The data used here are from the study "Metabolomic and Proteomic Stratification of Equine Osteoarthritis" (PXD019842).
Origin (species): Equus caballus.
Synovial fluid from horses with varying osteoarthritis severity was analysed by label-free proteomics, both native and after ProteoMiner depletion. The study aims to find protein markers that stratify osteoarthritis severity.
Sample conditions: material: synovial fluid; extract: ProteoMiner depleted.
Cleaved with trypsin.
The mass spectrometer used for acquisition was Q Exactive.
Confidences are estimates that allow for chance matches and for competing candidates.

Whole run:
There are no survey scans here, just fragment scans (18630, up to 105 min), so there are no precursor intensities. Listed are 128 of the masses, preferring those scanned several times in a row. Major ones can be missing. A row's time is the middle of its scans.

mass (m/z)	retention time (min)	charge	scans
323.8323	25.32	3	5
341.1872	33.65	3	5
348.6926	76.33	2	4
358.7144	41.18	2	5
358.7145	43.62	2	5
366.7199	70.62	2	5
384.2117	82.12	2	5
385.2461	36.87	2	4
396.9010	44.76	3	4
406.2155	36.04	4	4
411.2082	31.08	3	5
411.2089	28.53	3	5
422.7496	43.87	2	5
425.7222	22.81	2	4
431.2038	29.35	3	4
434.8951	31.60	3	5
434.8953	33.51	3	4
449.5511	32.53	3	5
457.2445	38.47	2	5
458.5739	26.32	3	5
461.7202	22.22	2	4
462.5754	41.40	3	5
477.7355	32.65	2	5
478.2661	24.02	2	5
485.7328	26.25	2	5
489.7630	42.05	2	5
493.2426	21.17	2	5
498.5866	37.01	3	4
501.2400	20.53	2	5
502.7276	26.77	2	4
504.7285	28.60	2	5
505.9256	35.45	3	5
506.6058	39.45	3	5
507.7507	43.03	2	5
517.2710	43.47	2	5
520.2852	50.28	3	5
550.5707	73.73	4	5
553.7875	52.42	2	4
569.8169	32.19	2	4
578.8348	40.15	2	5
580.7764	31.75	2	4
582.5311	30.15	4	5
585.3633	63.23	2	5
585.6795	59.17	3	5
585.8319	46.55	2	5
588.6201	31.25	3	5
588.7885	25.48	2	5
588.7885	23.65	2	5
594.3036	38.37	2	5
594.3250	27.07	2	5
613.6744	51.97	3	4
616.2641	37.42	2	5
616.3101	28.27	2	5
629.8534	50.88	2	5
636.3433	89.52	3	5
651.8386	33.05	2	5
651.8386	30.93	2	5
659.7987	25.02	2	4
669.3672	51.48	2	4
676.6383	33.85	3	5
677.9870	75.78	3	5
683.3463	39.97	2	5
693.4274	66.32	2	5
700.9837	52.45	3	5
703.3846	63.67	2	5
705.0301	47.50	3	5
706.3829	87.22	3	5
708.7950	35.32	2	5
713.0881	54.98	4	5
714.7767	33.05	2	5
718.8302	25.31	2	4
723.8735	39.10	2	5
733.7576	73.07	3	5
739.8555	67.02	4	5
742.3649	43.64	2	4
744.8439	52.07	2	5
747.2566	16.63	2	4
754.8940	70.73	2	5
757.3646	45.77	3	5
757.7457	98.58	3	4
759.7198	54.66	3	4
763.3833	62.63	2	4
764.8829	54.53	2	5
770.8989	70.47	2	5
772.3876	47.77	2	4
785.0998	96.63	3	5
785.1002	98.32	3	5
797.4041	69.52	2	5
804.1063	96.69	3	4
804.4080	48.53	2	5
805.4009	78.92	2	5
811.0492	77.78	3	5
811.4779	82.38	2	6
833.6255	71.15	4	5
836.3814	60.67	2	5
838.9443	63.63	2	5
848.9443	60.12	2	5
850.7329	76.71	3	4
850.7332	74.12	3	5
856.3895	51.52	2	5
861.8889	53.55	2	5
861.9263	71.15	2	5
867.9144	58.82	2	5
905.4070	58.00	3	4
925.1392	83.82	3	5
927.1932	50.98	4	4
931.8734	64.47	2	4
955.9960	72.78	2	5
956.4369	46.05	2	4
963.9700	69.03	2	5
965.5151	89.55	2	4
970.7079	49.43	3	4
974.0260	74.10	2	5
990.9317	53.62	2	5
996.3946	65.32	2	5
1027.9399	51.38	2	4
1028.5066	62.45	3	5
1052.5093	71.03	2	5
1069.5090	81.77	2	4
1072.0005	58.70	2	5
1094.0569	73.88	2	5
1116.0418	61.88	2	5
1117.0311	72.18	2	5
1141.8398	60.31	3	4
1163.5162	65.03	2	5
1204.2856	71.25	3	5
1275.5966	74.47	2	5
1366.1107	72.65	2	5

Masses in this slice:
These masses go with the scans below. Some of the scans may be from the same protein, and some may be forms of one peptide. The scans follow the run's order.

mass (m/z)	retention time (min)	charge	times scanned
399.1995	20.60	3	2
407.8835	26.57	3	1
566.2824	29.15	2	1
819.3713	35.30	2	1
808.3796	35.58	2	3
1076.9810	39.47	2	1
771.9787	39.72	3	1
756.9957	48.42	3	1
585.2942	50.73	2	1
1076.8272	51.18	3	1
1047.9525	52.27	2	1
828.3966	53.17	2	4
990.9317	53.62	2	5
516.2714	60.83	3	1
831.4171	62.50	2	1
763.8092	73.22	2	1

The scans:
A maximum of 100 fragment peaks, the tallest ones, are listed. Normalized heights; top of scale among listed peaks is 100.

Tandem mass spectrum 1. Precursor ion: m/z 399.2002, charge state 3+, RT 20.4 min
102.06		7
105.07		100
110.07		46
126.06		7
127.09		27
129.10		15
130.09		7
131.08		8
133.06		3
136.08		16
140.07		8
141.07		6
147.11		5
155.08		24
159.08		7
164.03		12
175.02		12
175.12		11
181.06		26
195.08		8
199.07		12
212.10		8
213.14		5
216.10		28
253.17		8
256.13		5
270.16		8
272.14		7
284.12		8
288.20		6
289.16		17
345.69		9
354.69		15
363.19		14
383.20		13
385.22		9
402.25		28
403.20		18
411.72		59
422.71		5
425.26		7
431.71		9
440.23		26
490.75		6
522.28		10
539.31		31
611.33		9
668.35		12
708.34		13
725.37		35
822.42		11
Matches:
* SQTGPGEHLRN | 0.99
Fragment annotation: 102.06: imm(E), 110.07: imm(H), 127.09: int(GP-CO), 131.08: int(TG-CO), 133.06: y1, 141.07: int(TG-H2O), 155.08: int(GP), 159.08: int(TG), 199.07: b2-NH3, 212.10: int(GPG), 216.10: b2, 256.13: int(TGP), 270.16: y4^2+, 272.14: y2-NH3, 284.12: int(PGE), 289.16: y2, 363.19: y6^2+, 385.22: y3-NH3, 402.25: y3, 403.20: y7-NH3^2+, 411.72: y7^2+, 431.71: y8-NH3^2+, 440.23: y8^2+, 490.75: y9^2+, 522.28: y4-NH3, 539.31: y4, 668.35: y5, 708.34: y6-NH3, 725.37: y6, 822.42: y7

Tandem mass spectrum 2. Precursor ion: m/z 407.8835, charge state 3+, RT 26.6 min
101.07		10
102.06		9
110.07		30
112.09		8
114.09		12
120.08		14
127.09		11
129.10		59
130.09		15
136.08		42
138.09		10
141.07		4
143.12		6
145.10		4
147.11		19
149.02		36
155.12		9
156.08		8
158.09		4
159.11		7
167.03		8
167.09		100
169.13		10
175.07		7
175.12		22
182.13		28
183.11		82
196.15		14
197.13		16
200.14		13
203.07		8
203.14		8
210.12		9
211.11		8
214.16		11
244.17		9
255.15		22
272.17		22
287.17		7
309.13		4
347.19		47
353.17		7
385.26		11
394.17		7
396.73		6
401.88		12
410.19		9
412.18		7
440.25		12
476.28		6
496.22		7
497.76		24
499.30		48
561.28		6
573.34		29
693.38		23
Matches:
* QVDSVH[+57.0215]NLPR | 0.90
Fragment annotation: 101.07: a1, 110.07: imm(H), 112.09: imm(R-NH3), 158.09: y1-NH3, 175.12: y1, 200.14: a2, 210.12: b2-H2O, 211.11: b2-NH3, 255.15: y2-NH3, 272.17: y2, 347.19: y5^2+, 353.17: b6-H2O^2+, 385.26: y3, 396.73: y6^2+, 401.88: precursor-H2O^3+, 410.19: b7-H2O^2+, 412.18: b4-H2O, 440.25: y7^2+, 496.22: int(DSVH[+57.0215]), 497.76: y8^2+, 499.30: y4, 693.38: y5

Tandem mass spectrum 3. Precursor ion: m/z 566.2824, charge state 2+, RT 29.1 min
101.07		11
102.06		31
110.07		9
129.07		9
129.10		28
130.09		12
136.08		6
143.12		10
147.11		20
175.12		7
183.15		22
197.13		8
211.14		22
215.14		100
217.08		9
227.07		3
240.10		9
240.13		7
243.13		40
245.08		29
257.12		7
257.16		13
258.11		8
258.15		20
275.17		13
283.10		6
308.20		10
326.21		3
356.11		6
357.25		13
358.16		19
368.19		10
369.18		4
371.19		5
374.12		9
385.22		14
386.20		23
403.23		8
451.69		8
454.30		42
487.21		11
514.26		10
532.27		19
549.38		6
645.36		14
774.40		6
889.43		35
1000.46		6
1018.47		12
Matches:
* LEDELEQQK | 0.99
Fragment annotation: 101.07: imm(Q), 102.06: imm(E), 129.10: y1-H2O, 130.09: y1-NH3, 147.11: y1, 215.14: a2, 217.08: int(ED-CO), 227.07: int(ED-H2O), 240.10: int(EQ-H2O), 243.13: b2, 245.08: int(ED), 257.12: int(QQ), 257.16: y2-H2O, 258.11: int(EQ), 258.15: y2-NH3, 275.17: y2, 356.11: int(EDE-H2O), 358.16: b3, 371.19: int(LEQ), 374.12: int(EDE), 385.22: y3-H2O, 386.20: y3-NH3, 403.23: y3, 487.21: b4, 514.26: y4-H2O, 532.27: y4, 645.36: y5, 774.40: y6, 889.43: y7, 1000.46: y8-H2O, 1018.47: y8

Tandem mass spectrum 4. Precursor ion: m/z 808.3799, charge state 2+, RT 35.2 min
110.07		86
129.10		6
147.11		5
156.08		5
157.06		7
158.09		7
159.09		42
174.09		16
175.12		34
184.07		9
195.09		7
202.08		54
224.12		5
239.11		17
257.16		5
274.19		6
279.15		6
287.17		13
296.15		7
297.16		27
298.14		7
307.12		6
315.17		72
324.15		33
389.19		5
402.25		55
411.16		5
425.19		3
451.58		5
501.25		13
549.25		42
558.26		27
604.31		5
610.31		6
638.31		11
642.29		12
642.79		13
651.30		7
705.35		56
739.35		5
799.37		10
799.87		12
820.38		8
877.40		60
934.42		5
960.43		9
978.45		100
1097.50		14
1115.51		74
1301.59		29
Matches:
* NSLWHTGDTSDQVR | 0.99
Fragment annotation: 110.07: imm(H), 158.09: y1-NH3, 159.09: imm(W), 174.09: a2, 175.12: y1, 184.07: b2-H2O, 202.08: b2, 239.11: int(HT), 257.16: y2-NH3, 274.19: y2, 287.17: a3, 296.15: int(WH-CO), 297.16: b3-H2O, 298.14: b3-NH3, 315.17: b3, 324.15: int(WH), 402.25: y3, 411.16: int(HTGD), 425.19: int(WHT), 501.25: b4, 549.25: y10-H2O^2+, 558.26: y10^2+, 604.31: y5, 610.31: a5, 638.31: b5, 642.29: y11-H2O^2+, 642.79: y11-NH3^2+, 651.30: y11^2+, 705.35: y6, 739.35: b6, 799.37: precursor-H2O^2+, 799.87: precursor-NH3^2+, 820.38: y7, 877.40: y8, 960.43: y9-H2O, 978.45: y9, 1097.50: y10-H2O, 1115.51: y10, 1301.59: y11

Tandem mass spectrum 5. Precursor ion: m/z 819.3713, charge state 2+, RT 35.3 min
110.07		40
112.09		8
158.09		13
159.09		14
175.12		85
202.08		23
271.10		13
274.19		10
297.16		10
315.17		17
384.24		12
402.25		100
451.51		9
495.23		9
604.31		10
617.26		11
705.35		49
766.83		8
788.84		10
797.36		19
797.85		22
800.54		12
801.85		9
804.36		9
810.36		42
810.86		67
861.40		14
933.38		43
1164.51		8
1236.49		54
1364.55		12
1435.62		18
Against scan 4, the neutral mass is about 21.98 Da heavier. The peaks in common include that scan's b2, b3, y1, y2, y3, y5 and y6.
Matches:
* NSLWHTGDTSDQVR and a sodium ion in place of a proton (+21.982 Da), position not fixed by the fragments | 0.90
Fragment annotation: 110.07: imm(H), 112.09: imm(R-NH3), 158.09: y1-NH3, 159.09: imm(W), 175.12: y1, 202.08: b2, 274.19: y2, 297.16: b3-H2O, 315.17: b3, 384.24: y3-H2O, 402.25: y3, 604.31: y5, 705.35: y6, 810.36: precursor-H2O^2+, 810.86: precursor-NH3^2+, 933.38: b8, 1236.49: b11, 1364.55: b12

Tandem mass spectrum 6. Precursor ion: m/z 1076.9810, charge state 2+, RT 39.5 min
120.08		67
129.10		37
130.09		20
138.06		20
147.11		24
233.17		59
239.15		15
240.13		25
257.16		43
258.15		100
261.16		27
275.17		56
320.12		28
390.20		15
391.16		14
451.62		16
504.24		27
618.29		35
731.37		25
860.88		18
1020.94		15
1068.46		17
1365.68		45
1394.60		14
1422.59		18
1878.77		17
Matches:
* IFGDAC[+57.0215]DNC[+57.0215]RNVLNNDQK | 0.90
Fragment annotation: 120.08: imm(F), 129.10: y1-H2O, 130.09: y1-NH3, 147.11: y1, 233.17: a2, 257.16: y2-H2O, 258.15: y2-NH3, 261.16: b2, 275.17: y2, 320.12: int(FGD), 390.20: y3, 391.16: int(FGDA), 504.24: b5, 618.29: y5, 731.37: y6, 860.88: y14^2+, 1068.46: precursor-NH3^2+, 1394.60: a12, 1422.59: b12, 1878.77: b16

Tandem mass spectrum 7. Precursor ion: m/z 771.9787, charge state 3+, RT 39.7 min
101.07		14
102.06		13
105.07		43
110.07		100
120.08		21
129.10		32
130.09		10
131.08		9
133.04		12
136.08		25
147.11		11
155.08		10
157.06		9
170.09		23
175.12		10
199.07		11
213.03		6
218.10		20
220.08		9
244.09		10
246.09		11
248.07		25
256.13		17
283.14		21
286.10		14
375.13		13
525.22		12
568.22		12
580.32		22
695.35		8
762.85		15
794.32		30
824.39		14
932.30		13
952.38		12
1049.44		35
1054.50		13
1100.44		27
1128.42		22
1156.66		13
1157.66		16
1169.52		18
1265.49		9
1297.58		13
Matches:
* SC[+57.0215]ESDSPFPVHPGTPEC[+57.0215]C[+57.0215]TK with a sodium ion in place of a proton (+21.982 Da) (unlocalised) | 0.40
Fragment annotation: 102.06: imm(E), 110.07: imm(H), 120.08: imm(F), 129.10: y1-H2O, 130.09: y1-NH3, 133.04: imm(C(cam)), 147.11: y1, 155.08: int(PG), 220.08: a2, 248.07: b2, 256.13: int(PGT), 525.22: y9^2+, 568.22: y4, 794.32: y6, 932.30: b8, 952.38: y8, 1049.44: y9, 1100.44: a10, 1128.42: b10, 1265.49: b11

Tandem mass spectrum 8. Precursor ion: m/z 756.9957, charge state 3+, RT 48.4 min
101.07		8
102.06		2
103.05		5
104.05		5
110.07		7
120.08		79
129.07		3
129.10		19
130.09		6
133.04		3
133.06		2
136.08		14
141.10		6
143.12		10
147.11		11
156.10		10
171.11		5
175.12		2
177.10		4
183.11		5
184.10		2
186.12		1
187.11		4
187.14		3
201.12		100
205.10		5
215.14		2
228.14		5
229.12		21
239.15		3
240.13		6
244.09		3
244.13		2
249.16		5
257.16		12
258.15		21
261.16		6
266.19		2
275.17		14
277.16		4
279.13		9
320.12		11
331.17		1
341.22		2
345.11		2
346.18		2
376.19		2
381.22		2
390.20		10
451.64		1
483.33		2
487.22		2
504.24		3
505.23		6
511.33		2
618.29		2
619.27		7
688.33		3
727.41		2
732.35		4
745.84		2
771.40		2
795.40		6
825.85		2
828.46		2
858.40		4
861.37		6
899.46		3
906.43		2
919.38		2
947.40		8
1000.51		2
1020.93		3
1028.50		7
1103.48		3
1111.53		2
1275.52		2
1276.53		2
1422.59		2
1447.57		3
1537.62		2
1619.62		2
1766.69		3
Relative to scan 6, the neutral mass is about 116.02 Da heavier. The peaks in common include that scan's y1, y2 and y3.
Matches:
* DIFGDAC[+57.0215]DNC[+57.0215]RNVLNN[+0.9840]DQK | 0.60
* DIFGDAC[+57.0215]DNC[+57.0215]RNVLN[+0.9840]NDQK | 0.35
The fragments leave the site open.
Fragment annotation (top candidate): 101.07: imm(Q), 120.08: imm(F), 129.10: y1-H2O, 130.09: y1-NH3, 133.04: imm(C(cam)), 147.11: y1, 177.10: int(FG-CO), 201.12: a2, 205.10: int(FG), 228.14: int(LN), 229.12: b2, 244.09: int(DQ), 257.16: y2-H2O, 258.15: y2-NH3, 275.17: y2, 320.12: int(FGD), 345.11: int(NN[+0.9840]D), 376.19: b3, 390.20: y3, 487.22: y4-H2O, 505.23: y4, 619.27: b6, 688.33: y11^2+, 732.35: y6, 745.84: y12^2+, 825.85: b14^2+, 861.37: y14^2+, 947.40: y16^2+, 1020.93: y17^2+, 1537.62: b13

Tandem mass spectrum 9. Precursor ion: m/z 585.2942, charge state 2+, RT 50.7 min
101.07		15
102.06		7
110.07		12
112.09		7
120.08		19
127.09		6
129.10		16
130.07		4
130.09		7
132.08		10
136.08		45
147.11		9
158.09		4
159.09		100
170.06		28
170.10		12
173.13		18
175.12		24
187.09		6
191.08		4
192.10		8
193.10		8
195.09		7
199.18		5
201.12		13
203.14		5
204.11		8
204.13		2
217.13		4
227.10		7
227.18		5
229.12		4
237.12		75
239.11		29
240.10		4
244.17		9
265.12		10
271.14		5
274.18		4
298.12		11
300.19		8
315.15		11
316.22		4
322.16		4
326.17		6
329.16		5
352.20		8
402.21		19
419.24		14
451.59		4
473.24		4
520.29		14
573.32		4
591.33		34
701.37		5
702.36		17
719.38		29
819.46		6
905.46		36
Matches:
* TYWQATPFR | 0.99
Fragment annotation: 101.07: imm(Q), 112.09: imm(R-NH3), 120.08: imm(F), 136.08: imm(Y), 158.09: y1-NH3, 159.09: imm(W), 175.12: y1, 237.12: a2, 265.12: b2, 315.15: int(WQ), 402.21: y3-NH3, 419.24: y3, 520.29: y4, 573.32: y5-H2O, 591.33: y5, 701.37: y6-H2O, 702.36: y6-NH3, 719.38: y6, 905.46: y7

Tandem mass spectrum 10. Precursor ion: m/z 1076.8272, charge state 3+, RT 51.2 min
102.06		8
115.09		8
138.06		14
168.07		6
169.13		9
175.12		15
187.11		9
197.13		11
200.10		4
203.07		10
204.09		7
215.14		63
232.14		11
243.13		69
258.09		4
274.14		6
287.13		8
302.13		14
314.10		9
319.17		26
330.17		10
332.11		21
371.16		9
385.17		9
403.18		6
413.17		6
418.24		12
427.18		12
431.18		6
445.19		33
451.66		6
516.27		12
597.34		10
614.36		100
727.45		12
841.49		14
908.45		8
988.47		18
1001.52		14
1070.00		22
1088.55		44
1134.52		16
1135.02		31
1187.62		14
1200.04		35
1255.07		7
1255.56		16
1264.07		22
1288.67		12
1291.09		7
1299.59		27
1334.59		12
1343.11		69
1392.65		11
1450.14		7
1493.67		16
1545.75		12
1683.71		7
Matches:
* LESDVSAQMEYC[+57.0215]RNPC[+57.0215]TVSC[+57.0215]NIPVVSGR | 0.99
Fragment annotation: 102.06: imm(E), 169.13: int(PV-CO), 175.12: y1, 187.11: int(VS), 197.13: int(PV), 200.10: int(AQ), 203.07: int(SD), 215.14: a2, 232.14: y2, 243.13: b2, 258.09: int(PC[+57.0215]), 287.13: int(SAQ), 302.13: int(SDV), 314.10: int(ESD-H2O), 319.17: y3, 330.17: b3, 332.11: int(ESD), 418.24: y4, 427.18: b4-H2O, 431.18: int(ESDV), 445.19: b4, 597.34: y6-NH3, 614.36: y6, 727.45: y7, 841.49: y8, 908.45: y16^2+, 988.47: y17^2+, 1001.52: y9, 1070.00: y18^2+, 1088.55: y10, 1134.52: y19^2+, 1135.02: y19^2+ 13C, 1187.62: y11, 1200.04: y20^2+, 1255.07: y21-H2O^2+, 1255.56: y21-NH3^2+, 1264.07: y21^2+, 1288.67: y12, 1291.09: y22-NH3^2+, 1299.59: y22^2+, 1334.59: y23-NH3^2+, 1343.11: y23^2+, 1392.65: y24^2+, 1450.14: y25^2+, 1493.67: y26^2+, 1545.75: y14, 1683.71: b14

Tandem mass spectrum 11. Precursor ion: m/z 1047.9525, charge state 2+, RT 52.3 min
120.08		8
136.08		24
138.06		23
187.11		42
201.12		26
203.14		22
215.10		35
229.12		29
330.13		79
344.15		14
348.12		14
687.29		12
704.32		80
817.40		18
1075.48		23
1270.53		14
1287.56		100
Matches:
* DVDIDSYPDEELPC[+57.0215]SARN | 0.90
Fragment annotation: 136.08: imm(Y), 187.11: a2, 201.12: int(DI-CO), 215.10: b2, 229.12: int(DI), 330.13: b3, 344.15: int(DID), 687.29: y6-NH3, 704.32: y6, 817.40: y7, 1075.48: y9, 1270.53: y11-NH3, 1287.56: y11

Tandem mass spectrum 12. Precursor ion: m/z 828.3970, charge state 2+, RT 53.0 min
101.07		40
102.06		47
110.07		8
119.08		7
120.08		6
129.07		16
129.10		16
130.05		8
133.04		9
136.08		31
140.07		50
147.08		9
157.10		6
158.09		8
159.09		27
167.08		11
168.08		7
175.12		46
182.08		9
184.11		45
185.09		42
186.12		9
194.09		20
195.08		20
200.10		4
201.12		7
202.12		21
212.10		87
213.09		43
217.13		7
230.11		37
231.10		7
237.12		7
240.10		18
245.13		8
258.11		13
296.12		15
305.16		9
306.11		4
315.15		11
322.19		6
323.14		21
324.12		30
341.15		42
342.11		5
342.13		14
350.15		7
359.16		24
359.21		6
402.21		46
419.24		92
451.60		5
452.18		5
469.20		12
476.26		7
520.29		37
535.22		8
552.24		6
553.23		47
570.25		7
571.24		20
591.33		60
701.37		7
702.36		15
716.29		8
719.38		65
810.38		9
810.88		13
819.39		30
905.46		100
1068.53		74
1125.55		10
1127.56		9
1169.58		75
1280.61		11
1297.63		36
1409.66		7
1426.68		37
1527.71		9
Against scan 9, this peptide measures about 486.21 Da heavier. The peaks in common include that scan's y1, y3, y4, y5, y6 and y7.
Matches:
* QTEQTYWQATPFR | 0.99
Fragment annotation: 101.07: a1, 102.06: imm(E), 120.08: imm(F), 136.08: imm(Y), 158.09: y1-NH3, 159.09: imm(W), 175.12: y1, 200.10: int(QA), 202.12: a2, 212.10: b2-H2O, 213.09: b2-NH3, 217.13: int(PF-CO), 230.11: b2, 231.10: int(TE), 240.10: int(EQ-H2O), 245.13: int(PF), 258.11: int(EQ), 305.16: y2-NH3, 315.15: int(WQ), 322.19: y2, 341.15: b3-H2O, 342.13: b3-NH3, 350.15: int(YW), 359.16: b3, 402.21: y3-NH3, 419.24: y3, 469.20: b4-H2O, 520.29: y4, 570.25: b5-H2O, 571.24: b5-NH3, 591.33: y5, 701.37: y6-H2O, 702.36: y6-NH3, 719.38: y6, 819.39: precursor-H2O^2+, 905.46: y7, 1068.53: y8, 1169.58: y9, 1280.61: y10-NH3, 1297.63: y10, 1409.66: y11-NH3, 1426.68: y11, 1527.71: y12

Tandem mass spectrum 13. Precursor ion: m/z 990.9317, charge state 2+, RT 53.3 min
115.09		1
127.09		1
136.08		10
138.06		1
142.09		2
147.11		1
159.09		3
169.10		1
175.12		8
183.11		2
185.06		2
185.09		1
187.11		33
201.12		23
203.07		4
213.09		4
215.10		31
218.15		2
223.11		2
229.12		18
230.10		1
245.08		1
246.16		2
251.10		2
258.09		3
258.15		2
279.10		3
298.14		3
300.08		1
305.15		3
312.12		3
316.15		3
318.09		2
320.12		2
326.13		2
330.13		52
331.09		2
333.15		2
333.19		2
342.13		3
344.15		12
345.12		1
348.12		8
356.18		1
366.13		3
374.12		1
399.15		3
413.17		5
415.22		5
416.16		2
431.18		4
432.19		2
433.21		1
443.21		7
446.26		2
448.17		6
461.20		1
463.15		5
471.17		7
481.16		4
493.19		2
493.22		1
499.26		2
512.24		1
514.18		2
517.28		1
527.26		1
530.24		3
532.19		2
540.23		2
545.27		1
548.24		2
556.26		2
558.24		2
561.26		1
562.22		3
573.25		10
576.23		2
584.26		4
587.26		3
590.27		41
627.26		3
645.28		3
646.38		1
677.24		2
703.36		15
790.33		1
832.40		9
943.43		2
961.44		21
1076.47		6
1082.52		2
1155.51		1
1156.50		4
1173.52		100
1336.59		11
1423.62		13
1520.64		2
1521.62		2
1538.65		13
Against scan 11, this peptide measures about 114.04 Da lighter. Shared peaks include scan 11's b2 and b3. Shifted by that mass: that scan's y6 to 590.27 (y5 here), y7 to 703.36 (y6 here), y9 to 961.44 (y8 here), y11 to 1173.52 (y10 here).
Matches:
* DVDIDSYPDEELPC[+57.0215]SAR | 0.99
Fragment annotation: 136.08: imm(Y), 175.12: y1, 185.06: int(DS-H2O), 185.09: int(PD-CO), 187.11: a2, 201.12: int(DI-CO), 203.07: int(DS), 213.09: int(PD), 215.10: b2, 223.11: int(SY-CO), 229.12: int(DI), 230.10: int(PC[+57.0215]-CO), 245.08: int(DE), 246.16: y2, 251.10: int(SY), 258.09: int(PC[+57.0215]), 298.14: int(IDS-H2O), 312.12: b3-H2O, 316.15: int(IDS), 330.13: b3, 333.19: y3, 342.13: int(PDE), 344.15: int(DID), 345.12: int(PC[+57.0215]S), 348.12: int(DSY-H2O), 366.13: int(DSY), 374.12: int(DEE), 415.22: a4, 416.16: int(PC[+57.0215]SA), 431.18: int(DIDS), 443.21: b4, 471.17: int(PDEE), 493.22: y4, 540.23: b5-H2O, 558.24: b5, 573.25: y5-NH3, 584.26: int(PDEEL), 587.26: y10^2+, 590.27: y5, 627.26: b6-H2O, 645.28: b6, 703.36: y6, 790.33: b7-H2O, 832.40: y7, 943.43: y8-H2O, 961.44: y8, 1076.47: y9, 1155.51: y10-H2O, 1156.50: y10-NH3, 1173.52: y10, 1336.59: y11, 1423.62: y12, 1520.64: y13-H2O, 1521.62: y13-NH3, 1538.65: y13

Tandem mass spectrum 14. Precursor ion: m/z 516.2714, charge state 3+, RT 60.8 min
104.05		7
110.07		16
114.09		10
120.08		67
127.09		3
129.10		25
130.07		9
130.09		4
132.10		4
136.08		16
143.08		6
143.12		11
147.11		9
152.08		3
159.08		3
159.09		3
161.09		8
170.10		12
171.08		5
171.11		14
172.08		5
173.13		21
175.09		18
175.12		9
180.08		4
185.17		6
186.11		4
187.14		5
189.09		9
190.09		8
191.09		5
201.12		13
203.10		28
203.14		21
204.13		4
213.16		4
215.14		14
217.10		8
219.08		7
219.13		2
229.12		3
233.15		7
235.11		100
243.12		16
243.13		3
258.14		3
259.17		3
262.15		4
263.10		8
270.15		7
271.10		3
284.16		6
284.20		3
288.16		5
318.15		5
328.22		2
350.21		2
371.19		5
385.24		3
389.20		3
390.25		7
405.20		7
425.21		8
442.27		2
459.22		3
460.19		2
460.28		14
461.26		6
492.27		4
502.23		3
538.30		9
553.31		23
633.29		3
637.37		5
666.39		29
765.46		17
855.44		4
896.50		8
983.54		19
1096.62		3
Matches:
* DFTSLSMVLYSRK | 0.99
Fragment annotation: 104.05: imm(M), 120.08: imm(F), 129.10: y1-H2O, 130.09: y1-NH3, 136.08: imm(Y), 147.11: y1, 161.09: int(TS-CO), 171.08: int(TS-H2O), 173.13: int(SL-CO), 185.17: int(VL-CO), 189.09: int(TS), 191.09: int(SM-CO), 201.12: int(SL), 213.16: int(VL), 219.08: int(SM), 235.11: a2, 263.10: b2, 270.15: int(SLS-H2O), 288.16: int(SLS), 318.15: int(SMV), 389.20: int(TSLS), 390.25: y3, 492.27: y8^2+, 553.31: y4, 633.29: b6-H2O, 666.39: y5, 765.46: y6, 896.50: y7, 983.54: y8, 1096.62: y9

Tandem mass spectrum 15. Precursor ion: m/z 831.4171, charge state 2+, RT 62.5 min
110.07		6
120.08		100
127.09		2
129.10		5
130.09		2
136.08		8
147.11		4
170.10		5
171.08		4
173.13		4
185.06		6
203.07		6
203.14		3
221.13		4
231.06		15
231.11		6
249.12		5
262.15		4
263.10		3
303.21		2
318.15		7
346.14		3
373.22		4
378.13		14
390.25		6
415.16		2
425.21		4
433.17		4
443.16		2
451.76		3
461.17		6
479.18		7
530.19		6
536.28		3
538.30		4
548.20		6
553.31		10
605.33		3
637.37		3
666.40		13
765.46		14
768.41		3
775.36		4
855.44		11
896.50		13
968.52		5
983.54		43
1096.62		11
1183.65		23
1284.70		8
Against scan 14, the neutral mass is about 115.03 Da heavier. Shared peaks include scan 14's y1, y3, y4, y5, y6, y7, y8 and y9. Moved by the same mass: that scan's b2 to 378.13 (b3 here).
Matches:
* DDFTSLSMVLYSRK | 0.99
Fragment annotation: 120.08: imm(F), 129.10: y1-H2O, 130.09: y1-NH3, 136.08: imm(Y), 147.11: y1, 203.07: a2, 221.13: int(FT-CO), 231.06: b2, 231.11: int(FT-H2O), 249.12: int(FT), 263.10: int(DF), 303.21: y2, 318.15: int(SMV), 373.22: y3-NH3, 378.13: b3, 390.25: y3, 461.17: b4-H2O, 479.18: b4, 536.28: y4-NH3, 548.20: b5-H2O, 553.31: y4, 666.40: y5, 765.46: y6, 896.50: y7, 983.54: y8, 1096.62: y9, 1183.65: y10, 1284.70: y11

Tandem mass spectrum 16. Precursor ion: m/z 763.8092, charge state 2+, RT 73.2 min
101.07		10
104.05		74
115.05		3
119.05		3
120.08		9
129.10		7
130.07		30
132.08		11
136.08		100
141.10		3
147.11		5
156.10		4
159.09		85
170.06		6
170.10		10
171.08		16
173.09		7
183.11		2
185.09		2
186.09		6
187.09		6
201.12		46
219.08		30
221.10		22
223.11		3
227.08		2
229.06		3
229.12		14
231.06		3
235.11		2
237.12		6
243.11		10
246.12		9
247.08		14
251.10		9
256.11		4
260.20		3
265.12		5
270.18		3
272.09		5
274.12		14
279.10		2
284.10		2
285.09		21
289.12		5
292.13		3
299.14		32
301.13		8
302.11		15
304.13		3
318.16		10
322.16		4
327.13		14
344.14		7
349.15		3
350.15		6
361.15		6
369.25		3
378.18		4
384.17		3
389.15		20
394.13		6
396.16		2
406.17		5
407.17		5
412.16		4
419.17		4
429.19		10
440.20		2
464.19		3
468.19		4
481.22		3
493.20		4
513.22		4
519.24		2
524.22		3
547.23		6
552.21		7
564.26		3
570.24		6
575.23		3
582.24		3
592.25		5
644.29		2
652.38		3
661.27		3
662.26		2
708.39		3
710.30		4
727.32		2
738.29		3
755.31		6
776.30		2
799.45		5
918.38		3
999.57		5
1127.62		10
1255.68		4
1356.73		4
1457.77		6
Matches:
* YYWGGQYSWDMA | 0.65
Fragment annotation: 101.07: imm(Q), 104.05: imm(M), 136.08: imm(Y), 159.09: imm(W), 221.10: y2, 243.11: int(GGQ), 299.14: a2, 301.13: int(WGG), 327.13: b2, 349.15: int(GQY), 389.15: int(SWD), 406.17: int(GGQY), 407.17: int(YWG), 429.19: int(WGGQ), 464.19: int(YWGG), 513.22: b3, 552.21: int(YSWD), 570.24: b4, 727.32: a6, 738.29: b6-NH3, 755.31: b6, 918.38: b7

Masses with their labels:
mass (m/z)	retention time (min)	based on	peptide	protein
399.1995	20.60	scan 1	SQTGPGEHLRN	THBS4
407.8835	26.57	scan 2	QVDSVH[+57.0215]NLPR	THBS4
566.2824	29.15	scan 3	LEDELEQQK	AIG1-type G domain-containing protein (A0A3Q2L588)
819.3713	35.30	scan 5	NSLWHTGDTSDQVR + a sodium ion in place of a proton (+21.982 Da) (site open)	THBS4
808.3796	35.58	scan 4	NSLWHTGDTSDQVR	THBS4
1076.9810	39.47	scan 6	IFGDAC[+57.0215]DNC[+57.0215]RNVLNNDQK	THBS4
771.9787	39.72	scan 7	SC[+57.0215]ESDSPFPVHPGTPEC[+57.0215]C[+57.0215]TK plus a sodium ion in place of a proton (+21.982 Da), site not determined (only a guess)	Vitamin D-binding protein (F6T0P6), if the peptide is right
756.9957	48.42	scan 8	DIFGDAC[+57.0215]DNC[+57.0215]RNVLNN[+0.9840]DQK (site uncertain)	THBS4
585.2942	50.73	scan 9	TYWQATPFR	THBS4
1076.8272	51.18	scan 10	LESDVSAQMEYC[+57.0215]RNPC[+57.0215]TVSC[+57.0215]NIPVVSGR	FGB
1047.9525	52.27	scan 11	DVDIDSYPDEELPC[+57.0215]SARN	THBS4
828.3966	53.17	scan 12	QTEQTYWQATPFR	THBS4
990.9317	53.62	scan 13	DVDIDSYPDEELPC[+57.0215]SAR	THBS4
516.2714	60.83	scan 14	DFTSLSMVLYSRK	Vitamin D-binding protein (F6T0P6)
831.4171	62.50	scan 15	DDFTSLSMVLYSRK	Vitamin D-binding protein (F6T0P6)
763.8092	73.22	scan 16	YYWGGQYSWDMA (uncertain)	FGB, if the peptide is right

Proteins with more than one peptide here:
- Scans 1, 2, 4, 5, 6, 8, 9, 11, 12 and 13: 9 peptides of Thrombospondin-4 (THBS4, F7E0P3). These scans cover residues 149-158, 464-481, 537-555, 815-827 and 841-864 of its 961 residues.
- Scans 14 and 15: 2 peptides of Vitamin D-binding protein (GC, F6T0P6). These scans cover residues 52-65 of its 488 residues. Scan 7 may belong here too.